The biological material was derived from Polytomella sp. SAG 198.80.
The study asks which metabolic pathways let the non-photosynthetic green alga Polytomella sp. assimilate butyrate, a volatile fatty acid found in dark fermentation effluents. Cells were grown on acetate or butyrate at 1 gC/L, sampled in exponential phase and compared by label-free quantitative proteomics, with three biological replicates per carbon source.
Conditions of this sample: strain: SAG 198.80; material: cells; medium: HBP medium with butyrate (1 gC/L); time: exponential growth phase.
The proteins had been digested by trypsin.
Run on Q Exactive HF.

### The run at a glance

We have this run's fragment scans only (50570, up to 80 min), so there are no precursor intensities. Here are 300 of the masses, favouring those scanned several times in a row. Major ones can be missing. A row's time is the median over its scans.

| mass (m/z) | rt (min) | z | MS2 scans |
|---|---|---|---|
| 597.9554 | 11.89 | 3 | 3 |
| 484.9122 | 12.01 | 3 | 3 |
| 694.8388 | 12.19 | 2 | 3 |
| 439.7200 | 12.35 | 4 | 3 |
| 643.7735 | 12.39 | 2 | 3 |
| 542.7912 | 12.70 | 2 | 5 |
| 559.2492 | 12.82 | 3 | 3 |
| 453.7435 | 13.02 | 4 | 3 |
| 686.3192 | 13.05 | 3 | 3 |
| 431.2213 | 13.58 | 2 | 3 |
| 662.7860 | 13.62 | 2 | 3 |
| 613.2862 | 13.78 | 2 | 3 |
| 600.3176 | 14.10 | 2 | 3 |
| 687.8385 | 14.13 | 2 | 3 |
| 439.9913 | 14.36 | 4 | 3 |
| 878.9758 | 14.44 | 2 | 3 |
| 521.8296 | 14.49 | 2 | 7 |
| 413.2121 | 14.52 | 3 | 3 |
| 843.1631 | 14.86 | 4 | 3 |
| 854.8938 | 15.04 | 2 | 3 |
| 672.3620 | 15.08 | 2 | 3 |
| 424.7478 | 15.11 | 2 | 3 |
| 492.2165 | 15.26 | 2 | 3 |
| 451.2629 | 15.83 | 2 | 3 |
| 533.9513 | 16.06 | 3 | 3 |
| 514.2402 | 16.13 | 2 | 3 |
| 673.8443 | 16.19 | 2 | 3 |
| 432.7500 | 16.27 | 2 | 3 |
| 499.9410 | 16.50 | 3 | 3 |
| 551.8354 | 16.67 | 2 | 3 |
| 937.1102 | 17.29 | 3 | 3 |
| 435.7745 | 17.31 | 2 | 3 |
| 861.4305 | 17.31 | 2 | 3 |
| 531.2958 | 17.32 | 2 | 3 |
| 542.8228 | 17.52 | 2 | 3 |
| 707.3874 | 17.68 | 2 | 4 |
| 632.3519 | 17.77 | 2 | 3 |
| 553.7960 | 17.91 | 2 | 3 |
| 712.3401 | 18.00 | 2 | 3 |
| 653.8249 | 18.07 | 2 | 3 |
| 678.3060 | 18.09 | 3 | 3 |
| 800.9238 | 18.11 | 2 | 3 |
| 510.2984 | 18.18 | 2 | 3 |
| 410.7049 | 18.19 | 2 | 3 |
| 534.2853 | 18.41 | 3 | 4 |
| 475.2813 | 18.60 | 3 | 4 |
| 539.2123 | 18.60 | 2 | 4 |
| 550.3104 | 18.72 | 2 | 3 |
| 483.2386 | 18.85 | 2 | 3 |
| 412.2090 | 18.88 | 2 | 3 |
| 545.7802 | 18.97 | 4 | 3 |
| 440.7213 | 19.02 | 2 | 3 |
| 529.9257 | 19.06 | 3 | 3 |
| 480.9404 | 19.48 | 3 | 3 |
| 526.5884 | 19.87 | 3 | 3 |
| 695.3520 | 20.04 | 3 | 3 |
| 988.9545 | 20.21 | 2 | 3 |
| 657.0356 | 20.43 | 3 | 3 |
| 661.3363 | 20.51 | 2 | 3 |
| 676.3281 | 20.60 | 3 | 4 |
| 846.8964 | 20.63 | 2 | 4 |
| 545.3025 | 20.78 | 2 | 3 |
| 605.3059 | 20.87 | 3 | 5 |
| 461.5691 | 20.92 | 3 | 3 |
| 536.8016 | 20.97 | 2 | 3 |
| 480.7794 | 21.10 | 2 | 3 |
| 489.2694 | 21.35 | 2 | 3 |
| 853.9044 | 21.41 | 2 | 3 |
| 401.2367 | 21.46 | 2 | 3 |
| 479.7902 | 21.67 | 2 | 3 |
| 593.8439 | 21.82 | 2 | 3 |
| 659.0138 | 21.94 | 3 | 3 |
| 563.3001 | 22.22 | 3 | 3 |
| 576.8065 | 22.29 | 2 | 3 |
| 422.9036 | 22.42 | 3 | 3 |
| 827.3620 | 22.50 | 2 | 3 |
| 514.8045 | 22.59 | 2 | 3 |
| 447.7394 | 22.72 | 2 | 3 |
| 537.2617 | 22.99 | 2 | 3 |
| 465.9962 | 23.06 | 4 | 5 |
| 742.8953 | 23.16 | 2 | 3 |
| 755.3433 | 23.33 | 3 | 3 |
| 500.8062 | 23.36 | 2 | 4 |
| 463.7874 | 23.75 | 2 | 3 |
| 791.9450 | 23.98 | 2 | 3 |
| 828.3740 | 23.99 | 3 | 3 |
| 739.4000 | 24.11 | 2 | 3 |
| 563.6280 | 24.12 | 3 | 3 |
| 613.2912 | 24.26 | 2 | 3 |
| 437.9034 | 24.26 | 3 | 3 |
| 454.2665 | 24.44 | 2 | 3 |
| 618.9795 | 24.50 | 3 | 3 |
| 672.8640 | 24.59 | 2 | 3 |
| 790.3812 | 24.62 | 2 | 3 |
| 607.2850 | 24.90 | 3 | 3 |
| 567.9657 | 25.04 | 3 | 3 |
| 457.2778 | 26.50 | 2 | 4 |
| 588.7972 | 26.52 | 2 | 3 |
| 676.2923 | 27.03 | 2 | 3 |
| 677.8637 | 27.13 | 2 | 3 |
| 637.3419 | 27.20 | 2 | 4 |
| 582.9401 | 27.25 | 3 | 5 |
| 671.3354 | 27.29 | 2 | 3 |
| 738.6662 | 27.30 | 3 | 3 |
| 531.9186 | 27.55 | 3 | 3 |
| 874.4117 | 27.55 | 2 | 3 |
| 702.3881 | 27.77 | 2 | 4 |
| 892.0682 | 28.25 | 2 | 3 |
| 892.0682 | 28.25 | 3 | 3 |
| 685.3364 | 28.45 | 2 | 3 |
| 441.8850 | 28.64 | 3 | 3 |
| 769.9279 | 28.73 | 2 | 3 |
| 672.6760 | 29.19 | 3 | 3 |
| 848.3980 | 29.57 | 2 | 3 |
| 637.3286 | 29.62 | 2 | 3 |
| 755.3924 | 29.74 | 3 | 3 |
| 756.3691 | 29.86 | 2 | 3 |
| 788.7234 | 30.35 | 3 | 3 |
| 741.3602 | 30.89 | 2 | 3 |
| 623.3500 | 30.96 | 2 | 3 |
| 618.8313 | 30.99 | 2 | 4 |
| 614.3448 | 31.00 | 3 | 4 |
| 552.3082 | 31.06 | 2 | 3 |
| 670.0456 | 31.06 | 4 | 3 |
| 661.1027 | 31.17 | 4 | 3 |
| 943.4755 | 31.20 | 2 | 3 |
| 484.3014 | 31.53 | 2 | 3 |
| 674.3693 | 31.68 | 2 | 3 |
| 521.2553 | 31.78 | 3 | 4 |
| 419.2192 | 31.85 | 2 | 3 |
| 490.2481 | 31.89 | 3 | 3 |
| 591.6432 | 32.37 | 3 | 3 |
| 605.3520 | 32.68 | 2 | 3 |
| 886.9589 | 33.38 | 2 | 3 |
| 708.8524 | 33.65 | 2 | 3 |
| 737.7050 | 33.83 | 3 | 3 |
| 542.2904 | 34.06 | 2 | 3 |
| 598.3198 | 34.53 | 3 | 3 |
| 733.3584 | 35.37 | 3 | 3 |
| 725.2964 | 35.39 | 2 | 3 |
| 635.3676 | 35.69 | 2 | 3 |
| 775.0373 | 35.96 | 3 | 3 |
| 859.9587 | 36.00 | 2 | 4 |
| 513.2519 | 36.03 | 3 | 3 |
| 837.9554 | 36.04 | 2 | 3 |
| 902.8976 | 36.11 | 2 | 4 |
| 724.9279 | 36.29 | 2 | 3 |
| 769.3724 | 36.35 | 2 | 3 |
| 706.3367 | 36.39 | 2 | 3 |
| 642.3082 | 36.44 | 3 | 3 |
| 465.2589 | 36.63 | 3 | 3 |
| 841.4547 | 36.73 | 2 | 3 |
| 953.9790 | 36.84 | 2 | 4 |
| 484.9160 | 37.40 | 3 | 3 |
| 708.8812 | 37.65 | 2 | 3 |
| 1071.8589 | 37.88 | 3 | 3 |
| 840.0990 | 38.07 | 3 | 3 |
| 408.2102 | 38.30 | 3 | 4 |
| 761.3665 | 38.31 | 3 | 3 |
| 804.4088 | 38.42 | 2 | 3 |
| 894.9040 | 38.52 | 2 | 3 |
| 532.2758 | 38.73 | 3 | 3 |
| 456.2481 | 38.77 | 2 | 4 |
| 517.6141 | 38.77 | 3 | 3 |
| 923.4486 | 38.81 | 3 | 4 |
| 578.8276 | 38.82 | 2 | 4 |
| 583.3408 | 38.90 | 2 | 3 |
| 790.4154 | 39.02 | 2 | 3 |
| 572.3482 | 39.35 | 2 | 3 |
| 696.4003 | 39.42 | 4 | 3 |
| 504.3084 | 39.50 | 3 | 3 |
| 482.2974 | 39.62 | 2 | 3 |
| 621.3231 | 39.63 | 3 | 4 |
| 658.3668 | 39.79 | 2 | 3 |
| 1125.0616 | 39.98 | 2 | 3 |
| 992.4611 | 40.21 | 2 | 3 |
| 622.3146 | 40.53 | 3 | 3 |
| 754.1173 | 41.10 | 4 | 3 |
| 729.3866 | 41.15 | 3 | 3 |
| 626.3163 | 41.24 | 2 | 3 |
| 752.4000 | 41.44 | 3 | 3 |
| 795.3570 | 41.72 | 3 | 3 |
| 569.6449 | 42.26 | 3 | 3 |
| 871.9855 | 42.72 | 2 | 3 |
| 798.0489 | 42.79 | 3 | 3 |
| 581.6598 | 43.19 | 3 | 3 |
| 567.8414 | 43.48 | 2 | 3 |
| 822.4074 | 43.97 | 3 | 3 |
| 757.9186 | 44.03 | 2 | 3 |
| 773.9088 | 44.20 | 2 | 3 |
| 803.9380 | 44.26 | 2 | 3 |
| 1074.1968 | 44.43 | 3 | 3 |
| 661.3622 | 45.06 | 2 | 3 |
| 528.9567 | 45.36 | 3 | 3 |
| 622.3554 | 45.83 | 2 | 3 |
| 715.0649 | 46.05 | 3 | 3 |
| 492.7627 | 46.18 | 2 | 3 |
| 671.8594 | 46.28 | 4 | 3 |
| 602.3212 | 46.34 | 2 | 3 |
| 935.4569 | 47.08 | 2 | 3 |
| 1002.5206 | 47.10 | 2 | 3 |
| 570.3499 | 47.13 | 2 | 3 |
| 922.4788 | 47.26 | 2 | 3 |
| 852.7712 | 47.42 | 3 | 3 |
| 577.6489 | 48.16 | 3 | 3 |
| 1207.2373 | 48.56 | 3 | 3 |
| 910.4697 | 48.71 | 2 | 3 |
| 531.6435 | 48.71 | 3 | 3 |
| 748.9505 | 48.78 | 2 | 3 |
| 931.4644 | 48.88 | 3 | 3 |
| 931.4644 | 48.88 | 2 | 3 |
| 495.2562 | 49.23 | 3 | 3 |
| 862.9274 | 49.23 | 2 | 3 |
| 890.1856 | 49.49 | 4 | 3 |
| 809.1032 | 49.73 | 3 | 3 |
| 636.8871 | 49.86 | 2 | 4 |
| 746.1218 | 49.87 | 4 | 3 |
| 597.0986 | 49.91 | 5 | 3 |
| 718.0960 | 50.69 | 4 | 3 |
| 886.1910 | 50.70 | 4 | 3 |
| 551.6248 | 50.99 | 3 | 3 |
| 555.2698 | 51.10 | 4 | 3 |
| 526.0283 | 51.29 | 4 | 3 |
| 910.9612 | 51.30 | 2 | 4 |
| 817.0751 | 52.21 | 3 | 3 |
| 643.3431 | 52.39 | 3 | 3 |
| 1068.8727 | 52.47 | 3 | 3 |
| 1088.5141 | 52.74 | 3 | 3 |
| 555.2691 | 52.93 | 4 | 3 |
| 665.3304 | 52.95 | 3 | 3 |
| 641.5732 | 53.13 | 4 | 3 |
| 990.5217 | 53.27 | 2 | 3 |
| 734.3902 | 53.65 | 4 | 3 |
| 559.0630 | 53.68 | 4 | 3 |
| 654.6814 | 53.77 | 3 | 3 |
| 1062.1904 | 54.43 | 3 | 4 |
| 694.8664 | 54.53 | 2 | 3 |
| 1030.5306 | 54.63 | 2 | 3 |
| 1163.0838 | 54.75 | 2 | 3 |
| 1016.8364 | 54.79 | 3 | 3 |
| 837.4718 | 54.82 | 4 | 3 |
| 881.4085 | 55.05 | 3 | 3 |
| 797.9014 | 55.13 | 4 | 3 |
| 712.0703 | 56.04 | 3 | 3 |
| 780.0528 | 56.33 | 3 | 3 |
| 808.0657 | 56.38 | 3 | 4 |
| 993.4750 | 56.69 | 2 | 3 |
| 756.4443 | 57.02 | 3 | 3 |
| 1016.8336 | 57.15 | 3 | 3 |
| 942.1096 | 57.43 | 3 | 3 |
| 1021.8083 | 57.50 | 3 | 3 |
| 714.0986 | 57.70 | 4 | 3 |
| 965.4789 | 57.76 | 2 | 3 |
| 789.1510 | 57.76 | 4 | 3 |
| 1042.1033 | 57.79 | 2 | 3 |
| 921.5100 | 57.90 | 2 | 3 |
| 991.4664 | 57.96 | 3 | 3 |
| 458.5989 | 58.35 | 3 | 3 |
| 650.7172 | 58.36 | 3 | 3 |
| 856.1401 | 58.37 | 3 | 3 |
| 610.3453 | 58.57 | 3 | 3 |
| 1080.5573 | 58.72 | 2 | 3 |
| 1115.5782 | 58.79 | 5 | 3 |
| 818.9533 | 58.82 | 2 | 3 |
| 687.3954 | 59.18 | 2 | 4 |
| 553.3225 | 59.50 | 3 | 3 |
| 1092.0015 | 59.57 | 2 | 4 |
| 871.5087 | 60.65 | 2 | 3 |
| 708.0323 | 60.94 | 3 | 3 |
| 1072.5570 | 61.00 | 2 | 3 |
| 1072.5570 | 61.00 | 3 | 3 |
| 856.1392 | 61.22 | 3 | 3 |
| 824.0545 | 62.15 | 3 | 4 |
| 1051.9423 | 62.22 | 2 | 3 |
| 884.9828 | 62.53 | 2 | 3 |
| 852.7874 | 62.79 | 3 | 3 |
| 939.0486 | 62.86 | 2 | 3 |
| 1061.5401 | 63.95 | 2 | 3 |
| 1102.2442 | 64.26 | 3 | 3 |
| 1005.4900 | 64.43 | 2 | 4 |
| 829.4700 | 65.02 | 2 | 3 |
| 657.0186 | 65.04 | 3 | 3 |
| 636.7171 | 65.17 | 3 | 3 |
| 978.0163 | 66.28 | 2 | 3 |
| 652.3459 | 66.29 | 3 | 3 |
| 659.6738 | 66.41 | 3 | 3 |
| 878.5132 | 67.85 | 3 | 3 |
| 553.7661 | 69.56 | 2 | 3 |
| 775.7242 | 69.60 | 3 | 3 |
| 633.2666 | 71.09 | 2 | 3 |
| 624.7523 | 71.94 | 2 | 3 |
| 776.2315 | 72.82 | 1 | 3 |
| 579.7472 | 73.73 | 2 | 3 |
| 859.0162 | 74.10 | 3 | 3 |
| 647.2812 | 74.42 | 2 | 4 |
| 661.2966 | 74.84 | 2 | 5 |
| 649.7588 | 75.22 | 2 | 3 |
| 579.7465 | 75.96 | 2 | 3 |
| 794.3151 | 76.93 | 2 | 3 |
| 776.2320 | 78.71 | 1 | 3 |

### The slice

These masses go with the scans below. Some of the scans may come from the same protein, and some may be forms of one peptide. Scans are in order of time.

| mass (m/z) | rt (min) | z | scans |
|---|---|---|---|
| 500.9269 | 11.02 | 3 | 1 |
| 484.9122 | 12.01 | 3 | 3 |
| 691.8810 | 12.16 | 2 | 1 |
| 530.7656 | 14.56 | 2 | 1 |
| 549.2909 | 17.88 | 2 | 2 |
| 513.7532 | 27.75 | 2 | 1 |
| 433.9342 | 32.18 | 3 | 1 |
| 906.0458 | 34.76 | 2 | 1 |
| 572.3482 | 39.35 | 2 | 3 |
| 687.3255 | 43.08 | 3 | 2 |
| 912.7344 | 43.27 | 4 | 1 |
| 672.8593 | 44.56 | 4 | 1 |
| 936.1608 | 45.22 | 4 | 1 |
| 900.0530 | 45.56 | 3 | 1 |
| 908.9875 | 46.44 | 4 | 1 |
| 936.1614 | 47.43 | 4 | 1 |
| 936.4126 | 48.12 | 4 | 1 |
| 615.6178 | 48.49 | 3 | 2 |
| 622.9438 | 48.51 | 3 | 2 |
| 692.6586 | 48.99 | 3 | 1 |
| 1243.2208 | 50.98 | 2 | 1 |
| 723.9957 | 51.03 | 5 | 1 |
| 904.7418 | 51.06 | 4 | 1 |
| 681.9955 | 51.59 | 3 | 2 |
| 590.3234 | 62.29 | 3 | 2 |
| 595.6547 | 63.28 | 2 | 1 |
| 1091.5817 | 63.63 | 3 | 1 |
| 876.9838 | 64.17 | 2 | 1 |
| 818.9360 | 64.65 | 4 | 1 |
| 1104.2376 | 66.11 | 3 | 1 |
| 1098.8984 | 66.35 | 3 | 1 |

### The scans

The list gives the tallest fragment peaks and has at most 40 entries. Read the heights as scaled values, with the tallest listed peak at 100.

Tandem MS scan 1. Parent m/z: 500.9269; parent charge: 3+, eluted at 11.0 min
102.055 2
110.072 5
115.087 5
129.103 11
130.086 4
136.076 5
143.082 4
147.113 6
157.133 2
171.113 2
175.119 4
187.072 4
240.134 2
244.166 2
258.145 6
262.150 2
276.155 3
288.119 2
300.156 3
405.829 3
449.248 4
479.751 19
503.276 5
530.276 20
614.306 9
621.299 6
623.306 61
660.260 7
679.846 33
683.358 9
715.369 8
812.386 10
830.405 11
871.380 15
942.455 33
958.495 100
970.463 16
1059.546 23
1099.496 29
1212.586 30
Ion assignments: 958.495: y8 | 623.306: y11(2+) | 679.846: y12(2+) | 1059.546: y9 | 530.276: y9(2+) | 479.751: y8(2+) | 129.103: y1-18 | 614.306: y11-18(2+) | 715.369: y13(2+) | 258.145: y2-18 | 147.113: y1 | 503.276: y4 | 115.087: a2 | 143.082: b2 | 187.072: int(GE) | 130.086: y1-17 | 300.156: int(LGE) | 276.155: y2 | 102.055: immonium E | 288.119: int(GET) | 171.113: int(LG)
Peptide: AALGETPSRDQVEK
Chance of being right: 99%
From: Citrate synthase (PPAR00522_LOCUS15355, A0A6U0X887, Polytomella parva)

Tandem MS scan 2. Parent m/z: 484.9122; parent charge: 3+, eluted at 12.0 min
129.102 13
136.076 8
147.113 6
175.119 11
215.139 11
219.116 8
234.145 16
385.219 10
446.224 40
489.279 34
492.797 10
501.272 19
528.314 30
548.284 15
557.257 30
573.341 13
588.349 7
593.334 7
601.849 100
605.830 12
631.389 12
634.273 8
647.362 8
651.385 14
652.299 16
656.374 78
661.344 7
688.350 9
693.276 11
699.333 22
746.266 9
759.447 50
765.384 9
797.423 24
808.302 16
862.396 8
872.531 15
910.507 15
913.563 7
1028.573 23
Ion assignments: 446.224: y4 | 557.257: y5-18 | 652.299: b6 | 234.145: y2 | 129.102: y1-18 | 765.384: b7 | 688.350: y6 | 136.076: immonium Y | 147.113: y1
Peptide: TYKN[Deamidated]GSIIEPDSK
Chance of being right: 80%
From: Citrate synthase (PPAR00522_LOCUS15355, A0A6U0X887, Polytomella parva), if the peptide is right

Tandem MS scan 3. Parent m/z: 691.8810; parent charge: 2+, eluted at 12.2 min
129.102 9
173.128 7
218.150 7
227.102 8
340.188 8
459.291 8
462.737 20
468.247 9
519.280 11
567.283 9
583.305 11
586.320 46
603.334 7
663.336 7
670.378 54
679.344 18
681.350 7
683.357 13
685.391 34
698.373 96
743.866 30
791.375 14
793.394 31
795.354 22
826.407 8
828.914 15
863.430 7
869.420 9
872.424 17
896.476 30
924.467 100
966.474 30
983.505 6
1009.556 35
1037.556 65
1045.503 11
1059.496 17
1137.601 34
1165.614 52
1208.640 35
Ion assignments: 924.467: b8 | 698.373: b6 | 1037.556: b9 | 670.378: a6 | 1165.614: b10 | 1009.556: a9 | 685.391: y6 | 896.476: a8 | 462.737: b8(2+) | 519.280: b9(2+) | 583.305: b10(2+) | 567.283: b5-18 | 129.102: y1-18 | 468.247: int(PELQ) | 340.188: int(IPE) | 459.291: y4 | 227.102: int(PE) | 681.350: b6-17 | 218.150: y2
Peptide: FRGHSIPELQAK
Chance of being right: 90%
From: Citrate synthase (PPAR00522_LOCUS15355, A0A6U0X887, Polytomella parva)

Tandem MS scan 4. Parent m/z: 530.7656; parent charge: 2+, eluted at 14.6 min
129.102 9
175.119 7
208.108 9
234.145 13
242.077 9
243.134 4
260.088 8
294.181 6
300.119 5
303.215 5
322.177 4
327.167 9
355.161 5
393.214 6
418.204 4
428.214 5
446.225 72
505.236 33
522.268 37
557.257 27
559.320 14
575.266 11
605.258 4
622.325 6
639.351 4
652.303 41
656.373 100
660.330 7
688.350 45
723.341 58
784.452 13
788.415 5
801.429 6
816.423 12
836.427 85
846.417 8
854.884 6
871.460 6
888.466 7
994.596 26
Ion assignments: 446.225: y4 | 688.350: y6 | 557.257: y5-18 | 234.145: y2 | 575.266: y5 | 242.077: b3-18 | 129.102: y1-18 | 260.088: b3 | 888.466: y8 | 801.429: y7 | 428.214: y4-18 | 355.161: b4-18 | 300.119: int(PDS)
Peptide: N[Deamidated]GSIIEPDSK
Chance of being right: 90%
From: Citrate synthase (PPAR00522_LOCUS15355, A0A6U0X887, Polytomella parva)

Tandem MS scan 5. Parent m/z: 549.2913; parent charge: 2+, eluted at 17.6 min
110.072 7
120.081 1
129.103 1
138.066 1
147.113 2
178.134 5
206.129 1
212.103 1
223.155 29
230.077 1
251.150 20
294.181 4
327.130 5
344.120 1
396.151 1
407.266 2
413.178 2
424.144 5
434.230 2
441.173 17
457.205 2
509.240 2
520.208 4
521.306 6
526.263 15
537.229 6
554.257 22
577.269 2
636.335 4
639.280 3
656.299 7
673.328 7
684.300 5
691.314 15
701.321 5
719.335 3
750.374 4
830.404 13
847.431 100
Ion assignments: 847.431: y7 | 223.155: a2 | 554.257: int(PNDNL) | 251.150: b2 | 441.173: int(PNDN) | 691.314: b6 | 830.404: y7-17 | 110.072: immonium H | 521.306: y4 | 327.130: int(PND) | 701.321: int(PNDNLF) | 636.335: y5 | 294.181: y2 | 750.374: y6 | 577.269: b5 | 457.205: int(NDNL) | 407.266: y3 | 147.113: y1 | 129.103: y1-18 | 120.081: immonium F | 344.120: int(NDN) | 212.103: int(PN) | 230.077: int(ND)
Peptide: HLPNDNLFK
Chance of being right: 99%
From: Citrate synthase (PPAR00522_LOCUS15355, A0A6U0X887, Polytomella parva)

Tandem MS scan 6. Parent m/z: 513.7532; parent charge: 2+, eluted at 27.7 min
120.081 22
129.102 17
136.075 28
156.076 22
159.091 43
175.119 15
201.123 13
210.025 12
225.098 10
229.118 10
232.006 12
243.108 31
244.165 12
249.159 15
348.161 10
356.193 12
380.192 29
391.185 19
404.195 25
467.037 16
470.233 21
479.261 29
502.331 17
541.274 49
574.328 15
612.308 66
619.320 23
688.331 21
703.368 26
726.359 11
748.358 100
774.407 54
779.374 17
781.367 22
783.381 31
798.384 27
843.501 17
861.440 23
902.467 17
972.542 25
Ion assignments: 612.308: y6 | 541.274: y5 | 159.091: immonium W | 243.108: y2 | 798.384: y7 | 781.367: y7-17 | 156.076: y1 | 470.233: y4 | 391.185: y7-17(2+) | 201.123: a2 | 356.193: y3 | 229.118: b2 | 225.098: y2-18
Peptide: LDWAANLSH
Chance of being right: 99%
From: Citrate synthase (PPAR00522_LOCUS15355, A0A6U0X887, Polytomella parva)

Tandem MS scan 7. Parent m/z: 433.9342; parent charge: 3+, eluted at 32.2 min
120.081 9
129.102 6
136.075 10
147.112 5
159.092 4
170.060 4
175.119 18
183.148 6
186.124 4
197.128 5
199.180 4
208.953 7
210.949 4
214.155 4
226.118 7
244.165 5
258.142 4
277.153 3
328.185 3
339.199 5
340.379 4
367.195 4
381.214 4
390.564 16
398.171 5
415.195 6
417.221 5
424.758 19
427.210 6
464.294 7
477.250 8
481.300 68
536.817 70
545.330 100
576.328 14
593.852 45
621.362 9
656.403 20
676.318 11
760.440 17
Ion assignments: 545.330: y9(2+) | 536.817: y9-17(2+) | 481.300: y8(2+) | 593.852: y10(2+) | 424.758: y7(2+) | 175.119: y1 | 760.440: y6-17 | 576.328: y4-17 | 136.075: immonium Y | 226.118: int(PQ) | 183.148: a2 | 339.199: b3
Peptide: LPQLAAIVYRR
Chance of being right: 95%
From: Citrate synthase (PPAR00522_LOCUS15355, A0A6U0X887, Polytomella parva)

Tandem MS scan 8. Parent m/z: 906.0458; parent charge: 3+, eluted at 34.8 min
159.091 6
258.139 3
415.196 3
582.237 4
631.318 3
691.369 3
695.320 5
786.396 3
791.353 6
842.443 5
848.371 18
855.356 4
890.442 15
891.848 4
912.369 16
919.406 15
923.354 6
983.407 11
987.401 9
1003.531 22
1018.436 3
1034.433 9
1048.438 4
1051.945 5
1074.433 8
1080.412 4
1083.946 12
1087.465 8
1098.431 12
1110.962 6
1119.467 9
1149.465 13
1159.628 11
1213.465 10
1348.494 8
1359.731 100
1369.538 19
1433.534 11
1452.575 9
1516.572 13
Ion assignments: 848.371: y7-64 | 912.369: y7 | 919.406: y8-64 | 1149.465: y10-64 | 1516.572: y13-64 | 1098.431: y9 | 1433.534: y12 | 983.407: y8 | 1213.465: y10 | 1034.433: y9-64 | 791.353: y6-64 | 923.354: y15(2+) | 159.091: immonium W | 695.320: y5 | 582.237: y4 | 855.356: y6 | 1080.412: y9-18 | 415.196: b3 | 631.318: y5-64
Peptide: LDWAANLSHQM[Oxidation]GYDDAGC[Carbamidomethyl]IEMM[Oxidation]R
Chance of being right: 45%
Other possibilities: LDWAANLSHQM[Oxidation]GYDDAGC[Carbamidomethyl]IEM[Oxidation]MR - 45%
From: Citrate synthase (PPAR00522_LOCUS15355, A0A6U0X887, Polytomella parva)

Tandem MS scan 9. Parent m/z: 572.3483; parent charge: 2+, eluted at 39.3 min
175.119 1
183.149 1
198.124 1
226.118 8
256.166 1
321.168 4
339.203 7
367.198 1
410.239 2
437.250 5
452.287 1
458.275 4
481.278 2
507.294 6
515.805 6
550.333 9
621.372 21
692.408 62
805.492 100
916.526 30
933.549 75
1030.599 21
Against scan 7, the neutral mass is about 156.10 Da lighter. Recurring here: scan 7's b3 and y1. Shifted by that mass, divided by the ion's charge: that scan's y10(2+) to 515.805 (y9(2+) here).
Ion assignments: 805.492: y7 | 933.549: y8 | 692.408: y6 | 916.526: y8-17 | 621.372: y5 | 1030.599: y9 | 550.333: y4 | 226.118: int(PQ) | 339.203: b3 | 507.294: y9-17(2+) | 515.805: y9(2+) | 437.250: y3 | 410.239: int(PQLA) | 481.278: int(PQLAA) | 183.149: a2 | 198.124: int(PQ-28) | 175.119: y1 | 452.287: b4 | 256.166: int(LAA)
Peptide: LPQLAAIVYR
Chance of being right: 99%
From: Citrate synthase (PPAR00522_LOCUS15355, A0A6U0X887, Polytomella parva)

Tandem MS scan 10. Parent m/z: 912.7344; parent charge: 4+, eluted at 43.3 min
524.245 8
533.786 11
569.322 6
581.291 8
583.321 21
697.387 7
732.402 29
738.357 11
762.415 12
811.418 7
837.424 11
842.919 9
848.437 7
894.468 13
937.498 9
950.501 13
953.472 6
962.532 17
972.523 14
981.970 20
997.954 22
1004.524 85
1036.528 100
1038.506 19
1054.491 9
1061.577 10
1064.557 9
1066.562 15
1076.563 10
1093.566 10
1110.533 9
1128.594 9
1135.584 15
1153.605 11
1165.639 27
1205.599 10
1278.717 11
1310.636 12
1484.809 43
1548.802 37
Ion assignments: 1036.528: y19(2+) | 1004.524: y19-64(2+) | 1484.809: y14-64 | 1548.802: y14 | 732.402: b13(2+) | 1165.639: b10 | 583.321: b10(2+) | 962.532: y9 | 1066.562: b9 | 762.415: y7 | 1278.717: b11 | 738.357: int(PEHVFQ) | 533.786: b9(2+) | 1128.594: y21(2+) | 524.245: int(PTSTH)
Peptide: SKIPEHVFQVINALPTSTHPM[Oxidation]TQLSIGVM[Oxidation]ALQK
Chance of being right: 90%
From: Citrate synthase (PPAR00522_LOCUS15355, A0A6U0X887, Polytomella parva)

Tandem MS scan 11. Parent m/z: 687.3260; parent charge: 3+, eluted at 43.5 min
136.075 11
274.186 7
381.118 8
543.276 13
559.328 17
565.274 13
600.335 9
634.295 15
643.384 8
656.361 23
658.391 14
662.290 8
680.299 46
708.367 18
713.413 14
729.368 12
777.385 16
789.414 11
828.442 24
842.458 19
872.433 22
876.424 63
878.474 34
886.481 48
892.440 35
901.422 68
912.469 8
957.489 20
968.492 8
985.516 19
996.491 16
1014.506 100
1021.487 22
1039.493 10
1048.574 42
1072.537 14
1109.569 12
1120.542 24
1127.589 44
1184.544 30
Ion assignments: 876.424: b7 | 680.299: b5 | 892.440: y8 | 1184.544: y10 | 1120.542: y10-64 | 828.442: y8-64 | 1021.487: y9 | 957.489: y9-64 | 713.413: y7-64 | 565.274: b4 | 136.075: immonium Y | 1039.493: b8 | 662.290: b5-18
Peptide: SKYWDPVYEDAM[Oxidation]DLIAK
Chance of being right: 90%
From: Citrate synthase (PPAR00522_LOCUS15355, A0A6U0X887, Polytomella parva)

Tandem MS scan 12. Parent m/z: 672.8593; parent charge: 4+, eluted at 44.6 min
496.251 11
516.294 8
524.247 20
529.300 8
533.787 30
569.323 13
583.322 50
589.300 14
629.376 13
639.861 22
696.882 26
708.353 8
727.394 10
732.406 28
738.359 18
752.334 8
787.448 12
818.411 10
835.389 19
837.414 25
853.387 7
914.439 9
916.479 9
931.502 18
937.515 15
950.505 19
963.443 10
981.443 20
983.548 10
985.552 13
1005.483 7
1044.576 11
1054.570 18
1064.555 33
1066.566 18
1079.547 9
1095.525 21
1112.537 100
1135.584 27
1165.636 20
Against scan 10, this peptide measures about 959.50 Da lighter. Recurring here: that scan's b9, b9(2+), b10, b10(2+) and b13(2+). Moved by the same mass: that scan's y14 to 589.300 (y5 here).
Ion assignments: 1112.537: y10 | 583.322: b10(2+) | 533.787: b9(2+) | 732.406: b13(2+) | 696.882: b12(2+) | 639.861: b11(2+) | 1165.636: b10 | 524.247: int(PTSTH) | 1066.566: b9 | 931.502: b17(2+) | 738.359: int(PEHVFQ) | 589.300: y5 | 914.439: y8 | 708.353: y6-18
Peptide: SKIPEHVFQVINALPTSTHPMTQL
Chance of being right: 90%
From: Citrate synthase (PPAR00522_LOCUS15355, A0A6U0X887, Polytomella parva)

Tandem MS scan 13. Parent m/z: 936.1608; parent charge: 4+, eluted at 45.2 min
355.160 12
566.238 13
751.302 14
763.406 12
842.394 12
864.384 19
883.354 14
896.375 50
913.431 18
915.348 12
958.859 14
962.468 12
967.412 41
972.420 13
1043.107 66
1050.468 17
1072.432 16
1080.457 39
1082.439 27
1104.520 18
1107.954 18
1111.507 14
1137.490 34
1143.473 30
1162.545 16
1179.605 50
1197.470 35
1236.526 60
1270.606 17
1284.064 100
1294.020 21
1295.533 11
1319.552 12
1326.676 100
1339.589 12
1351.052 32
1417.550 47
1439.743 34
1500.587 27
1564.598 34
Ion assignments: 1043.107: y27(3+) | 1236.526: y21(2+) | 896.375: y7 | 1417.550: y12 | 967.412: y8 | 1197.470: y10 | 1564.598: y13 | 1143.473: y20(2+) | 1500.587: y13-64 | 1082.439: y9 | 1294.020: y22(2+) | 1107.954: y19(2+) | 1270.606: b12 | 1072.432: y18(2+) | 958.859: y16(2+) | 883.354: y15-64(2+) | 566.238: y4 | 972.420: y25(3+) | 355.160: b4-18 | 915.348: y15(2+)
Peptide: N[Deamidated]GSIIEPDSKLDWAANLSHQM[Oxidation]GYDDAGC[Carbamidomethyl]IEMMR
Chance of being right: 70%
From: Citrate synthase (PPAR00522_LOCUS15355, A0A6U0X887, Polytomella parva), if the peptide is right

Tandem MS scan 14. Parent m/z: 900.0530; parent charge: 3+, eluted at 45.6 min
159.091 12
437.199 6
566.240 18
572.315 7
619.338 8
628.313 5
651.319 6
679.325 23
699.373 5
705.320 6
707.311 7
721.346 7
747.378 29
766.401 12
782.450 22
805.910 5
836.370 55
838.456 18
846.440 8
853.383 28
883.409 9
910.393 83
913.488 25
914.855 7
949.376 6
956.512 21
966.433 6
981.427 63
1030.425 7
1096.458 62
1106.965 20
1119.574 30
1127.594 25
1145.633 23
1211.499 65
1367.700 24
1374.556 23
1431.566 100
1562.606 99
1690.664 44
Ion assignments: 1431.566: y12 | 1562.606: y13 | 910.393: y7 | 981.427: y8 | 1096.458: y9 | 1690.664: y14 | 1374.556: y11 | 679.325: y5 | 1106.965: y19(2+) | 566.240: y4 | 159.091: immonium W | 437.199: y3 | 949.376: y16-17(2+)
Peptide: LDWAANLSHQMGYDDAGC[Propionamide]IEMMR
Chance of being right: 75%
From: Citrate synthase (PPAR00522_LOCUS15355, A0A6U0X887, Polytomella parva), if the peptide is right

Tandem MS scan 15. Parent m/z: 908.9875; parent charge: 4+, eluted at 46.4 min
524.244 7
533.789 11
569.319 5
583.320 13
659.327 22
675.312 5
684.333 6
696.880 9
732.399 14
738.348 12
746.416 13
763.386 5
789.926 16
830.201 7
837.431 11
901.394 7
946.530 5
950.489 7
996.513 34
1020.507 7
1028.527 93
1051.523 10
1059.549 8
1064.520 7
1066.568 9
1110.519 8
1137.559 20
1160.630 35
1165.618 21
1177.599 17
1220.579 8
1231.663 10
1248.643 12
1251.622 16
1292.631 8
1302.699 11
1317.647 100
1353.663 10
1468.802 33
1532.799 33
Ion assignments: 1028.527: y19(2+) | 1468.802: y14-64 | 1532.799: y14 | 1165.618: b10 | 1177.599: y22(2+) | 732.399: b13(2+) | 583.320: b10(2+) | 746.416: y7 | 738.348: int(PEHVFQ) | 533.789: b9(2+) | 696.880: b12(2+) | 1066.568: b9 | 524.244: int(PTSTH) | 946.530: y9
Peptide: SKIPEHVFQVINALPTSTHPM[Oxidation]TQLSIGVMALQK with an M+1 precursor
Chance of being right: 90%
From: Citrate synthase (PPAR00522_LOCUS15355, A0A6U0X887, Polytomella parva)

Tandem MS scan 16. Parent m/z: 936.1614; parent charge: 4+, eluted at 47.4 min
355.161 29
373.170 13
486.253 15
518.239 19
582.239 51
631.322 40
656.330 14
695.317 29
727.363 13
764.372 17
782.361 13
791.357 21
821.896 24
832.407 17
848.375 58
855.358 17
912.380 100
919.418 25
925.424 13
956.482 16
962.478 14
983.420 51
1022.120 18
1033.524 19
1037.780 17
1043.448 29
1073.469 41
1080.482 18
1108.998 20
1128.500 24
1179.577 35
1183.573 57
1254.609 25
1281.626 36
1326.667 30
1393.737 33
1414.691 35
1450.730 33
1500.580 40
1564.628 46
Ion assignments: 912.380: y7 | 848.375: y7-64 | 1183.573: b22(2+) | 983.420: y8 | 582.239: y4 | 631.322: y5-64 | 355.161: b4-18 | 695.317: y5 | 919.418: y8-64 | 791.357: y6-64 | 518.239: y4-64 | 855.358: y6 | 764.372: b14(2+) | 486.253: b5 | 656.330: int(PDSKLD) | 373.170: b4
Peptide: N[Deamidated]GSIIEPDSKLDWAANLSHQMGYDDAGC[Carbamidomethyl]IEM[Oxidation]MR
Chance of being right: 45%
Other possibilities: N[Deamidated]GSIIEPDSKLDWAANLSHQMGYDDAGC[Carbamidomethyl]IEMM[Oxidation]R - 40%
From: Citrate synthase (PPAR00522_LOCUS15355, A0A6U0X887, Polytomella parva)

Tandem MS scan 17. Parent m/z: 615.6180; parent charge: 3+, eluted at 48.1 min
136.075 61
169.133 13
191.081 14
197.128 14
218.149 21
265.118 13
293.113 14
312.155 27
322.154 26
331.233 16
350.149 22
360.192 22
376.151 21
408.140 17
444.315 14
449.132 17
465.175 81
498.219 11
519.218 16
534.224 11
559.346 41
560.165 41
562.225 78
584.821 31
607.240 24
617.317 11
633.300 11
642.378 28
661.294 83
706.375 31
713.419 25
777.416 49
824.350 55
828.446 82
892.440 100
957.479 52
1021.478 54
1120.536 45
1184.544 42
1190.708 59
Compared with scan 11, this peptide measures about 215.12 Da lighter. The peaks in common include that scan's y8, y9 and y10. Moved by the same mass: scan 11's b4 to 350.149 (b2 here), b5 to 465.175 (b3 here), b7 to 661.294 (b5 here), b8 to 824.350 (b6 here).
Ion assignments: 892.440: y8 | 661.294: b5 | 828.446: y8-64 | 465.175: b3 | 562.225: b4 | 136.075: immonium Y | 824.350: b6 | 1021.478: y9 | 957.479: y9-64 | 777.416: y7 | 1184.544: y10 | 559.346: y5 | 706.375: y6 | 642.378: y6-64 | 312.155: int(DPV) | 322.154: a2 | 713.419: y7-64 | 350.149: b2 | 360.192: int(PVY) | 218.149: y2 | 376.151: int(M[Oxidation]DL) | 408.140: int(YED) | 449.132: int(DAM[Oxidation]D) | 331.233: y3 | 197.128: int(PV) | 293.113: int(YE) | 444.315: y4 | 265.118: int(YE-28) | 169.133: int(PV-28) | 633.300: y11-18(2+)
Peptide: YWDPVYEDAM[Oxidation]DLIAK
Chance of being right: 99%
From: Citrate synthase (PPAR00522_LOCUS15355, A0A6U0X887, Polytomella parva)

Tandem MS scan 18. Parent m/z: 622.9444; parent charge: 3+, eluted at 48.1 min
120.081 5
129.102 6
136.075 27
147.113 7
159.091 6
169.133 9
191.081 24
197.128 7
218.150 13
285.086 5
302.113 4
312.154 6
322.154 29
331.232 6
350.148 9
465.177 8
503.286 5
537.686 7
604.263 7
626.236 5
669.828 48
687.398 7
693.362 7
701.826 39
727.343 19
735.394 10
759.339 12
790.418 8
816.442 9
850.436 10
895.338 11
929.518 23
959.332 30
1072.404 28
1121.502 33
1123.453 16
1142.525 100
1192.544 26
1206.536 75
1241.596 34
Ion assignments: 1142.525: y10-64 | 1206.536: y10 | 669.828: y12-64(2+) | 701.826: y12(2+) | 1241.596: y11-64 | 322.154: a2 | 1072.404: b8-18 | 136.075: immonium Y | 727.343: y13-64(2+) | 218.150: y2 | 759.339: y13(2+) | 350.148: b2 | 465.177: b3 | 147.113: y1 | 129.102: y1-18 | 159.091: immonium W | 312.154: int(DPV) | 331.232: y3
Peptide: YWDPVYEDAM[Oxidation]DLIAK with a sodium ion in place of a proton (+21.982 Da); the site is not settled
Chance of being right: 40%
From: Citrate synthase (PPAR00522_LOCUS15355, A0A6U0X887, Polytomella parva), if the peptide is right

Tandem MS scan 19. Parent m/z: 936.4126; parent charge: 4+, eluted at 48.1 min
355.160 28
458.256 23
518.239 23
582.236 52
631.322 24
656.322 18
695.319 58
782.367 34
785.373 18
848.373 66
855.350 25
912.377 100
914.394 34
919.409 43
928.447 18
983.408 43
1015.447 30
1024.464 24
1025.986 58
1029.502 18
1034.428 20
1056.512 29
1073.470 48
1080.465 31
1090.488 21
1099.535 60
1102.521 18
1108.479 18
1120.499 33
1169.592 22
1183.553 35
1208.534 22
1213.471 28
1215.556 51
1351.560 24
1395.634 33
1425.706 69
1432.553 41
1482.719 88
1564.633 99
Ion assignments: 912.377: y7 | 848.373: y7-64 | 695.319: y5 | 582.236: y4 | 919.409: y8-64 | 983.408: y8 | 1183.553: b22(2+) | 1213.471: y10 | 355.160: b4-18 | 855.350: y6 | 631.322: y5-64 | 518.239: y4-64 | 656.322: int(PDSKLD)
Peptide: N[Deamidated]GSIIEPDSKLDWAANLSHQMGYDDAGC[Carbamidomethyl]IEM[Oxidation]MR with an M+1 precursor
Chance of being right: 85%
From: Citrate synthase (PPAR00522_LOCUS15355, A0A6U0X887, Polytomella parva)

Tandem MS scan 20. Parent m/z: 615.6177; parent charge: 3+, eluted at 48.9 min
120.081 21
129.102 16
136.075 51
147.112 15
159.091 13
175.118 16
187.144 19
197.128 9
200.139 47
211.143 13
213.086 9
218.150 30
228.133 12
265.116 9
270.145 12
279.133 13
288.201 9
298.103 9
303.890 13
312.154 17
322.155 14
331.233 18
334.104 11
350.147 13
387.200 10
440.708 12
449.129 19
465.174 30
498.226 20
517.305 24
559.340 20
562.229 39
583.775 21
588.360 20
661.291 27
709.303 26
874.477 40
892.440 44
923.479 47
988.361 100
The same precursor as scan 17. Recurring here: scan 17's b2, b3, b4, b5, y2, y3, y5 and y8.
Ion assignments: 136.075: immonium Y | 200.139: y2-18 | 892.440: y8 | 562.229: b4 | 218.150: y2 | 465.174: b3 | 661.291: b5 | 583.775: y10-18(2+) | 559.340: y5 | 449.129: int(DAM[Oxidation]D) | 331.233: y3 | 312.154: int(DPV) | 129.102: y1-18 | 147.112: y1 | 322.155: a2 | 350.147: b2 | 159.091: immonium W | 334.104: int(DAM[Oxidation])
Peptide: YWDPVYEDAM[Oxidation]DLIAK
Chance of being right: 99%
From: Citrate synthase (PPAR00522_LOCUS15355, A0A6U0X887, Polytomella parva)

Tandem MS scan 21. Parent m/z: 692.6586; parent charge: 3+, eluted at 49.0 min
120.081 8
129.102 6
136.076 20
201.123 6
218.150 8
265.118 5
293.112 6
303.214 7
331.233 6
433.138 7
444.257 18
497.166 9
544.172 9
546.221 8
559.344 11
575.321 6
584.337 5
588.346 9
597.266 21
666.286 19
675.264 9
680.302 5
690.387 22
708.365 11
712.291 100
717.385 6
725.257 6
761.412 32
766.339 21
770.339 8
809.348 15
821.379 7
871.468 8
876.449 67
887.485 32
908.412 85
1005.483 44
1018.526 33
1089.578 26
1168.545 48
Relative to scan 17, the neutral mass is about 231.12 Da heavier. Recurring here: that scan's y2, y3 and y5.
Ion assignments: 712.291: b5 | 908.412: b7 | 876.449: y8 | 1168.545: y10 | 1005.483: y9 | 761.412: y7 | 690.387: y6 | 597.266: b4 | 136.076: immonium Y | 809.348: b6 | 559.344: y5 | 497.166: int(YW[Dioxidation]D) | 218.150: y2 | 433.138: int(DAMD) | 331.233: y3 | 129.102: y1-18 | 293.112: int(YE) | 201.123: y2-17 | 265.118: int(YE-28)
Peptide: SKYW[Dioxidation]DPVYEDAMDLIAK
Chance of being right: 85%
From: Citrate synthase (PPAR00522_LOCUS15355, A0A6U0X887, Polytomella parva)

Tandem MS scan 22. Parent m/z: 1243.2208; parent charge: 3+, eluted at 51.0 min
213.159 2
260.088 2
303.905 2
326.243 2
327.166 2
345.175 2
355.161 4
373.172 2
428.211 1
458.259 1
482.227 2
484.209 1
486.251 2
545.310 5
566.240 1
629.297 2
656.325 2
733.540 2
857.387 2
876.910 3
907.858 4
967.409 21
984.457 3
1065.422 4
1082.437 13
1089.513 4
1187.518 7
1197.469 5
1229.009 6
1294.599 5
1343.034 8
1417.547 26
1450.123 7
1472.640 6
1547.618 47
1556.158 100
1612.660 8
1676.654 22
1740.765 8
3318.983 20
Ion assignments: 1556.158: y27(2+) | 1417.547: y12 | 1676.654: y14 | 967.409: y8 | 1082.437: y9 | 1450.123: y25(2+) | 1197.469: y10 | 355.161: b4-18 | 1089.513: b20(2+) | 1065.422: y9-17 | 373.172: b4 | 656.325: int(PDSKLD) | 260.088: b3 | 345.175: a4 | 486.251: b5 | 484.209: y8(2+) | 428.211: int(PDSK) | 458.259: a5 | 566.240: y4
Peptide: N[Deamidated]GSIIEPDSKLDWAANLSHQMGYDDAGC[Carbamidomethyl]IEMMR with an M+2 precursor
Chance of being right: 90%
From: Citrate synthase (PPAR00522_LOCUS15355, A0A6U0X887, Polytomella parva)

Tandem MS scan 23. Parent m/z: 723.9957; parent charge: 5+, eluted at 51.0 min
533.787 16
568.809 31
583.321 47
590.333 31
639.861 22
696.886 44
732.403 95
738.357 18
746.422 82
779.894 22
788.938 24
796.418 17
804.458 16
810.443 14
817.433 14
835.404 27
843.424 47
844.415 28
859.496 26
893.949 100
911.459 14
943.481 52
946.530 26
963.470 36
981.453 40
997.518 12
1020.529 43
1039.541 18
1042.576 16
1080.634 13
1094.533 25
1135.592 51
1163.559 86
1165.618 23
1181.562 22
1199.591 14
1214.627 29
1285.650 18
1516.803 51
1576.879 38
Compared with scan 10, this peptide measures about 31.97 Da lighter. The peaks in common include scan 10's b9(2+), b10, b10(2+) and b13(2+). Moved by the same mass, divided by the ion's charge: scan 10's y14 to 1516.803, y19(2+) to 1020.529.
Ion assignments: 732.403: b13(2+) | 746.422: y7 | 1516.803: y14 | 583.321: b10(2+) | 696.886: b12(2+) | 1020.529: y19(2+) | 1576.879: b14 | 590.333: y5 | 946.530: y9 | 859.496: y8 | 788.938: b14(2+) | 1165.618: b10 | 639.861: b11(2+) | 738.357: int(PEHVFQ) | 533.787: b9(2+) | 1042.576: y10-17
Peptide: SKIPEHVFQVINALPTSTHPMTQLSIGVMALQK
Chance of being right: 90%
From: Citrate synthase (PPAR00522_LOCUS15355, A0A6U0X887, Polytomella parva)

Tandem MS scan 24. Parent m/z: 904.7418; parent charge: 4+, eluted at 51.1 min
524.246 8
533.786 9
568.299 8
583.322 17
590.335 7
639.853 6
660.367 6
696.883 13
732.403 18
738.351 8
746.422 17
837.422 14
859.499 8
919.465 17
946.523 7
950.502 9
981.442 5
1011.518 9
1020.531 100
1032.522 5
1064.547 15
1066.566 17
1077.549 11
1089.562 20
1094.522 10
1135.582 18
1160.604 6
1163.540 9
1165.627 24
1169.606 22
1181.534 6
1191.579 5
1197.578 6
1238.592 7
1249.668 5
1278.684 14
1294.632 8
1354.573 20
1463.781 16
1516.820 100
The same neutral mass as scan 23, at another charge and at about the same time. The peaks in common include scan 23's b12(2+), b13(2+), y5, y7, y8, y9, y14 and y19(2+).
Ion assignments: 1516.820: y14 | 1020.531: y19(2+) | 1165.627: b10 | 1169.606: y22(2+) | 732.403: b13(2+) | 746.422: y7 | 1066.566: b9 | 583.322: b10(2+) | 1463.781: b13 | 696.883: b12(2+) | 1011.518: y19-18(2+) | 533.786: b9(2+) | 738.351: int(PEHVFQ) | 859.499: y8 | 524.246: int(PTSTH) | 946.523: y9 | 590.335: y5 | 1160.604: y22-18(2+) | 639.853: b11(2+)
Peptide: SKIPEHVFQVINALPTSTHPMTQLSIGVMALQK
Chance of being right: 90%
From: Citrate synthase (PPAR00522_LOCUS15355, A0A6U0X887, Polytomella parva)

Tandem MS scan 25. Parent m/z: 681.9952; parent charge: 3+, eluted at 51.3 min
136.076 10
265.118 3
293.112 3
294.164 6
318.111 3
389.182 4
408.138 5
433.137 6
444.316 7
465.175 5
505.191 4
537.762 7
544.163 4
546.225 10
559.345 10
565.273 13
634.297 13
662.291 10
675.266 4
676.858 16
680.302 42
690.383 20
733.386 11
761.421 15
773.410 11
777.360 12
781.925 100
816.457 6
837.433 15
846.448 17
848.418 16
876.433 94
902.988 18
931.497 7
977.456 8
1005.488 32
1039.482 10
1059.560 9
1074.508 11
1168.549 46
Compared with scan 11, this peptide measures about 15.99 Da lighter. Shared peaks include scan 11's b4, b5, b7 and b8. Shifted by that mass: that scan's y9 to 1005.488.
Ion assignments: 876.433: b7 | 1168.549: b9 | 680.302: b5 | 1005.488: y9 | 690.383: y6 | 761.421: y7 | 565.273: b4 | 777.360: b6 | 559.345: y5 | 1039.482: b8 | 136.076: immonium Y | 662.291: b5-18 | 444.316: y4 | 433.137: int(DAMD) | 465.175: int(YWD) | 408.138: int(YED) | 389.182: b6(2+) | 265.118: int(YE-28) | 293.112: int(YE) | 318.111: int(DAM)
Peptide: SKYWDPVYEDAMDLIAK
Chance of being right: 99%
From: Citrate synthase (PPAR00522_LOCUS15355, A0A6U0X887, Polytomella parva)

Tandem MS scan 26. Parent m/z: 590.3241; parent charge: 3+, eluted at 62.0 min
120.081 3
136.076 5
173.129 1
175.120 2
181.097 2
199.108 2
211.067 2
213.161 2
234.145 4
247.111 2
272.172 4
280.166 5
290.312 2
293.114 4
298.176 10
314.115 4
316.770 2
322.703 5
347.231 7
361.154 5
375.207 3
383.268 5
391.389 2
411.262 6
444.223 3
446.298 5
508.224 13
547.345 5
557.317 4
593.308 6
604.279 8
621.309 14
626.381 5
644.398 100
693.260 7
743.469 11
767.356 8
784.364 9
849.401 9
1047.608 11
Ion assignments: 644.398: y6 | 621.309: b5 | 508.224: b4 | 743.469: y7 | 298.176: int(VPT) | 784.364: b6 | 604.279: b5-17 | 347.231: y3 | 411.262: int(IVPT) | 322.703: y6(2+) | 446.298: y4 | 626.381: y6-18 | 136.076: immonium Y | 361.154: b3 | 280.166: int(VPT-18) | 547.345: y5 | 293.114: int(YE) | 234.145: y2 | 444.223: b4-64 | 120.081: immonium F | 181.097: int(PT-18) | 247.111: b2 | 199.108: int(PT) | 213.161: int(IV)
Peptide: M[Oxidation]VNFLYEIVPTVLSK
Chance of being right: 99%
From: Citrate synthase (PPAR00522_LOCUS15355, A0A6U0X887, Polytomella parva)

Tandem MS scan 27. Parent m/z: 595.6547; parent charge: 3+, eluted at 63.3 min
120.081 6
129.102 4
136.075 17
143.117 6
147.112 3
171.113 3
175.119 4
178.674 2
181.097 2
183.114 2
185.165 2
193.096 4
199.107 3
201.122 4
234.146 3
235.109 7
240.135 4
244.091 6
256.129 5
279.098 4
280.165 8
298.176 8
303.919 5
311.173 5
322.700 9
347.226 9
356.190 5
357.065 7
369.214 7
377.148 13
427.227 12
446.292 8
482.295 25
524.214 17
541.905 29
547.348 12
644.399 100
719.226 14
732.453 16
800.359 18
Compared with scan 26, this peptide measures about 15.99 Da heavier. Shared peaks include scan 26's y2, y3, y4, y5, y6 and y6(2+). Shifted by that mass: scan 26's b3 to 377.148, b4 to 524.214, b6 to 800.359.
Ion assignments: 644.399: y6 | 800.359: b6 | 524.214: b4 | 136.075: immonium Y | 377.148: b3 | 547.348: y5 | 322.700: y6(2+) | 347.226: y3 | 446.292: y4 | 280.165: int(VPT-18) | 298.176: int(VPT) | 235.109: a2 | 120.081: immonium F | 129.102: y1-18 | 201.122: int(TV) | 234.146: y2 | 147.112: y1 | 171.113: int(PT-28) | 199.107: int(PT) | 183.114: int(TV-18) | 181.097: int(PT-18)
Peptide: M[Dioxidation]VNFLYEIVPTVLSK
Chance of being right: 85%
From: Citrate synthase (PPAR00522_LOCUS15355, A0A6U0X887, Polytomella parva)

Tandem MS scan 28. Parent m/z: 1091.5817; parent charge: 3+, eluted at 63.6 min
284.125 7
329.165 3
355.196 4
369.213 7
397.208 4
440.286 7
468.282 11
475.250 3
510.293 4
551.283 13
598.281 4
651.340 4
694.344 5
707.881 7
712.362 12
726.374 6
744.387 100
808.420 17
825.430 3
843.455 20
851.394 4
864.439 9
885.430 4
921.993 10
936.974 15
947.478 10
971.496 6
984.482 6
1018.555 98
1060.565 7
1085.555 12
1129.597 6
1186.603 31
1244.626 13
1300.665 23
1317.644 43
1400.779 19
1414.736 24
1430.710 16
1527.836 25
Ion assignments: 744.387: y7 | 1018.555: b11 | 1317.644: y12 | 1186.603: y11 | 1527.836: b16 | 843.455: y8 | 808.420: b9 | 551.283: int(PGGEPI) | 1085.555: y10 | 712.362: int(PEGLLW[Oxidation]) | 468.282: b5 | 864.439: y15-18(2+) | 369.213: b4 | 284.125: int(GEP) | 440.286: a5 | 726.374: y7-18 | 510.293: int(PEGLL) | 355.196: int(PSAV) | 598.281: int(PTAEQA) | 397.208: int(GEPI) | 475.250: y4
Peptide: LPSAVPGGEPIPEGLLW[Oxidation]LLMTNQVPTAEQAK
Chance of being right: 85%
Other possibilities: LPSAVPGGEPIPEGLLWLLM[Oxidation]TNQVPTAEQAK - 5%
From: Citrate synthase (PPAR00522_LOCUS15355, A0A6U0X887, Polytomella parva)

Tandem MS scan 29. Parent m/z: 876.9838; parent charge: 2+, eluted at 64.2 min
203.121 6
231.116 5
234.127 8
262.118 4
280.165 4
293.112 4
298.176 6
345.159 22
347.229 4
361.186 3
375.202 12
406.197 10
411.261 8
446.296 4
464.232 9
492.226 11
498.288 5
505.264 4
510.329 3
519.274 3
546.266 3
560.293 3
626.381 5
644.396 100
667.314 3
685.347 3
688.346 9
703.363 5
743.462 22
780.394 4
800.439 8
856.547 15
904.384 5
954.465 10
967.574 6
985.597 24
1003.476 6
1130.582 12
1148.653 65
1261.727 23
Compared with scan 26, this peptide measures about 16.00 Da lighter. Recurring here: that scan's y3, y4, y6 and y7. Moved by the same mass: scan 26's b2 to 231.116, b3 to 345.159, b4 to 492.226.
Ion assignments: 644.396: y6 | 1148.653: y10 | 985.597: y9 | 1261.727: y11 | 345.159: b3 | 743.462: y7 | 856.547: y8 | 375.202: int(NFL) | 492.226: b4 | 406.197: int(LYE) | 464.232: a4 | 411.261: int(IVPT) | 967.574: y9-18 | 298.176: int(VPT) | 203.121: a2 | 498.288: int(PTVLS) | 231.116: b2 | 626.381: y6-18 | 446.296: y4 | 347.229: y3 | 280.165: int(VPT-18) | 293.112: int(YE) | 505.264: int(YEIV) | 262.118: int(NF) | 361.186: int(VNF)
Peptide: MVNFLYEIVPTVLSK
Chance of being right: 99%
From: Citrate synthase (PPAR00522_LOCUS15355, A0A6U0X887, Polytomella parva)

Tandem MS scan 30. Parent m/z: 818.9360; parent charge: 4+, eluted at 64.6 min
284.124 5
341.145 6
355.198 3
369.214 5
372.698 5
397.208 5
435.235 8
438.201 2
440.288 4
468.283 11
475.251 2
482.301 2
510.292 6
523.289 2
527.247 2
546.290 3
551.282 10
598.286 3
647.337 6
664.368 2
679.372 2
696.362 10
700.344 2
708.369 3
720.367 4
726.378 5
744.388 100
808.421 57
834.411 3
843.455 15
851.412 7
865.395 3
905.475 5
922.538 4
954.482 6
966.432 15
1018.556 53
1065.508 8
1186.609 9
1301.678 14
Same neutral mass as scan 28, at another charge. A modification may sit on another residue here, which would move the fragments between the two sites. The peaks in common include that scan's b4, b5, b9, b11, y4, y7, y8 and y11.
Ion assignments: 744.388: y7 | 808.421: b9 | 1018.556: b11 | 843.455: y8 | 1301.678: b14 | 468.283: b5 | 551.282: int(PGGEPI) | 1186.609: y11 | 510.292: int(PEGLL) | 647.337: y6 | 954.482: y9-17 | 341.145: int(PGGE) | 726.378: y7-18 | 369.214: b4 | 284.124: int(GEP) | 397.208: int(GEPI) | 905.475: b10 | 372.698: y7(2+) | 440.288: a5 | 598.286: int(PTAEQA) | 546.290: y5 | 355.198: int(PSAV) | 438.201: int(PGGEP) | 527.247: int(PTAEQ) | 475.251: y4 | 679.372: b8
Peptide: LPSAVPGGEPIPEGLLWLLM[Oxidation]TNQVPTAEQAK
Chance of being right: 90%
From: Citrate synthase (PPAR00522_LOCUS15355, A0A6U0X887, Polytomella parva)

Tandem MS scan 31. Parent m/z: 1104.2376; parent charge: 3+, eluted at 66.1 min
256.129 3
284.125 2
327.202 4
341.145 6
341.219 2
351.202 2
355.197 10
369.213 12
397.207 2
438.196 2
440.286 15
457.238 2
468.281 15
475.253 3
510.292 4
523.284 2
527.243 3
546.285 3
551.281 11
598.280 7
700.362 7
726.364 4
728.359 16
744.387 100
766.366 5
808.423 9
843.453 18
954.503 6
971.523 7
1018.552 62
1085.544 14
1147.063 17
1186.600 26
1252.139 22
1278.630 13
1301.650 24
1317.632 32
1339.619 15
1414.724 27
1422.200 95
Ion assignments: 744.387: y7 | 1422.200: y26(2+) | 1018.552: b11 | 1317.632: y12 | 1186.600: y11 | 1252.139: y22(2+) | 843.453: y8 | 1147.063: y20(2+) | 468.281: b5 | 1339.619: b14 | 440.286: a5 | 1085.544: y10 | 369.213: b4 | 551.281: int(PGGEPI) | 355.197: int(PSAV) | 808.423: b9 | 971.523: y9 | 598.280: int(PTAEQA) | 954.503: y9-17 | 341.145: int(PGGE) | 726.364: y7-18 | 256.129: int(PSA) | 475.253: y4 | 546.285: y5 | 527.243: int(PTAEQ) | 284.125: int(GEP) | 341.219: a4 | 457.238: y4-18 | 438.196: int(PGGEP) | 397.207: int(GEPI) | 351.202: b4-18
Peptide: LPSAVPGGEPIPEGLLW[Oxidation]LLMTNQVPTAEQAK with a potassium ion in place of a proton (+37.956 Da) (unlocalised)
Chance of being right: 35%
Other possibilities: LPSAVPGGEPIPEGLLWLLM[Oxidation]TNQVPTAEQAK, carrying a potassium ion in place of a proton (+37.956 Da) at an undetermined site - 5%
From: Citrate synthase (PPAR00522_LOCUS15355, A0A6U0X887, Polytomella parva), if the peptide is right

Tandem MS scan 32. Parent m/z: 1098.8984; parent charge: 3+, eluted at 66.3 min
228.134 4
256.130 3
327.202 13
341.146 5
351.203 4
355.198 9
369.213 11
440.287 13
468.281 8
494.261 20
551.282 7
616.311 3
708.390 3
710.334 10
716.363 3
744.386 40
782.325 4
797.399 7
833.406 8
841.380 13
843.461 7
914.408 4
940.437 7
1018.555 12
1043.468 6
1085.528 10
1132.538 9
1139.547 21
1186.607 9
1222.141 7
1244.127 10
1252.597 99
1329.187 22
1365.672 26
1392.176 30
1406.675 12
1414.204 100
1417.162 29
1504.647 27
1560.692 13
Ion assignments: 1414.204: y26(2+) | 744.386: y7 | 1365.672: y25(2+) | 440.287: a5 | 1018.555: b11 | 369.213: b4 | 1244.127: y22(2+) | 355.198: int(PSAV) | 1186.607: y11 | 468.281: b5 | 551.282: int(PGGEPI) | 843.461: y8 | 341.146: int(PGGE) | 351.203: b4-18 | 256.130: int(PSA)
Peptide: LPSAVPGGEPIPEGLLWLLMTNQVPTAEQAK with a potassium ion in place of a proton (+37.956 Da) (unlocalised)
Chance of being right: 40%
From: Citrate synthase (PPAR00522_LOCUS15355, A0A6U0X887, Polytomella parva), if the peptide is right

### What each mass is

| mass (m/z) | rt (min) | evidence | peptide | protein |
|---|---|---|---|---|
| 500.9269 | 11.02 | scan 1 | AALGETPSRDQVEK | Citrate synthase (A0A6U0X887) |
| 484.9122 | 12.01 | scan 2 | TYKN[Deamidated]GSIIEPDSK (uncertain) | Citrate synthase (A0A6U0X887), if the peptide is right |
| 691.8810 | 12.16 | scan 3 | FRGHSIPELQAK | Citrate synthase (A0A6U0X887) |
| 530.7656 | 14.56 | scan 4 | N[Deamidated]GSIIEPDSK | Citrate synthase (A0A6U0X887) |
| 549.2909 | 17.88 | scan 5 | HLPNDNLFK | Citrate synthase (A0A6U0X887) |
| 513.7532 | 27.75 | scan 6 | LDWAANLSH | Citrate synthase (A0A6U0X887) |
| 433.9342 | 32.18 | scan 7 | LPQLAAIVYRR | Citrate synthase (A0A6U0X887) |
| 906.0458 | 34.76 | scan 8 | LDWAANLSHQM[Oxidation]GYDDAGC[Carbamidomethyl]IEMM[Oxidation]R (site uncertain) | Citrate synthase (A0A6U0X887) |
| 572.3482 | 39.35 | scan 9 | LPQLAAIVYR | Citrate synthase (A0A6U0X887) |
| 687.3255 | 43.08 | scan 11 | SKYWDPVYEDAM[Oxidation]DLIAK | Citrate synthase (A0A6U0X887) |
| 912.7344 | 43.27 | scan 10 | SKIPEHVFQVINALPTSTHPM[Oxidation]TQLSIGVM[Oxidation]ALQK | Citrate synthase (A0A6U0X887) |
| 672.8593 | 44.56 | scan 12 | SKIPEHVFQVINALPTSTHPMTQL | Citrate synthase (A0A6U0X887) |
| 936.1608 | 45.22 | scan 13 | N[Deamidated]GSIIEPDSKLDWAANLSHQM[Oxidation]GYDDAGC[Carbamidomethyl]IEMMR (uncertain) | Citrate synthase (A0A6U0X887), if the peptide is right |
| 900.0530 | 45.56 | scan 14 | LDWAANLSHQMGYDDAGC[Propionamide]IEMMR (uncertain) | Citrate synthase (A0A6U0X887), if the peptide is right |
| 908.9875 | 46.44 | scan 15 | SKIPEHVFQVINALPTSTHPM[Oxidation]TQLSIGVMALQK with an M+1 precursor | Citrate synthase (A0A6U0X887) |
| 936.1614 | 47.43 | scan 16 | N[Deamidated]GSIIEPDSKLDWAANLSHQMGYDDAGC[Carbamidomethyl]IEM[Oxidation]MR (site uncertain) | Citrate synthase (A0A6U0X887) |
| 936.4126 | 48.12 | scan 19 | N[Deamidated]GSIIEPDSKLDWAANLSHQMGYDDAGC[Carbamidomethyl]IEM[Oxidation]MR with an M+1 precursor | Citrate synthase (A0A6U0X887) |
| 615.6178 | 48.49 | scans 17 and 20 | YWDPVYEDAM[Oxidation]DLIAK | Citrate synthase (A0A6U0X887) |
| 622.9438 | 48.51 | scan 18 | YWDPVYEDAM[Oxidation]DLIAK with a sodium ion in place of a proton (+21.982 Da); the site is not settled (only a guess) | Citrate synthase (A0A6U0X887), if the peptide is right |
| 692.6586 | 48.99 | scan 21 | SKYW[Dioxidation]DPVYEDAMDLIAK | Citrate synthase (A0A6U0X887) |
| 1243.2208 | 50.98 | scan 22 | N[Deamidated]GSIIEPDSKLDWAANLSHQMGYDDAGC[Carbamidomethyl]IEMMR with an M+2 precursor | Citrate synthase (A0A6U0X887) |
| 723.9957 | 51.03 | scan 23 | SKIPEHVFQVINALPTSTHPMTQLSIGVMALQK | Citrate synthase (A0A6U0X887) |
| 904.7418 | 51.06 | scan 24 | SKIPEHVFQVINALPTSTHPMTQLSIGVMALQK | Citrate synthase (A0A6U0X887) |
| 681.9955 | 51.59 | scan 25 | SKYWDPVYEDAMDLIAK | Citrate synthase (A0A6U0X887) |
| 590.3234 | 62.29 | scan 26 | M[Oxidation]VNFLYEIVPTVLSK | Citrate synthase (A0A6U0X887) |
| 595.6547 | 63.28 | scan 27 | M[Dioxidation]VNFLYEIVPTVLSK | Citrate synthase (A0A6U0X887) |
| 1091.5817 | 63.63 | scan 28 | LPSAVPGGEPIPEGLLW[Oxidation]LLMTNQVPTAEQAK (site uncertain) | Citrate synthase (A0A6U0X887) |
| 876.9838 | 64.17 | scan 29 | MVNFLYEIVPTVLSK | Citrate synthase (A0A6U0X887) |
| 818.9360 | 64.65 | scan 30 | LPSAVPGGEPIPEGLLWLLM[Oxidation]TNQVPTAEQAK | Citrate synthase (A0A6U0X887) |
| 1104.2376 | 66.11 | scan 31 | LPSAVPGGEPIPEGLLW[Oxidation]LLMTNQVPTAEQAK + a potassium ion in place of a proton (+37.956 Da) (site open) (only a guess) | Citrate synthase (A0A6U0X887), if the peptide is right |
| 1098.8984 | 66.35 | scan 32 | LPSAVPGGEPIPEGLLWLLMTNQVPTAEQAK with a potassium ion in place of a proton (+37.956 Da) (unlocalised) (only a guess) | Citrate synthase (A0A6U0X887), if the peptide is right |

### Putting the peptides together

- Scans 1, 3, 4, 5, 6, 7, 8, 9, 10, 11, 12, 15, 16, 17, 19, 20, 21, 22, 23, 24, 25, 26, 27, 28, 29 and 30: 15 peptides of Citrate synthase (PPAR00522_LOCUS15355, A0A6U0X887, Polytomella parva). These scans cover residues 95-137, 147-179, 194-221, 225-257, 318-331 and 368-391 of its 463 residues. Scans 2, 13, 14, 18, 31 and 32 may belong here too.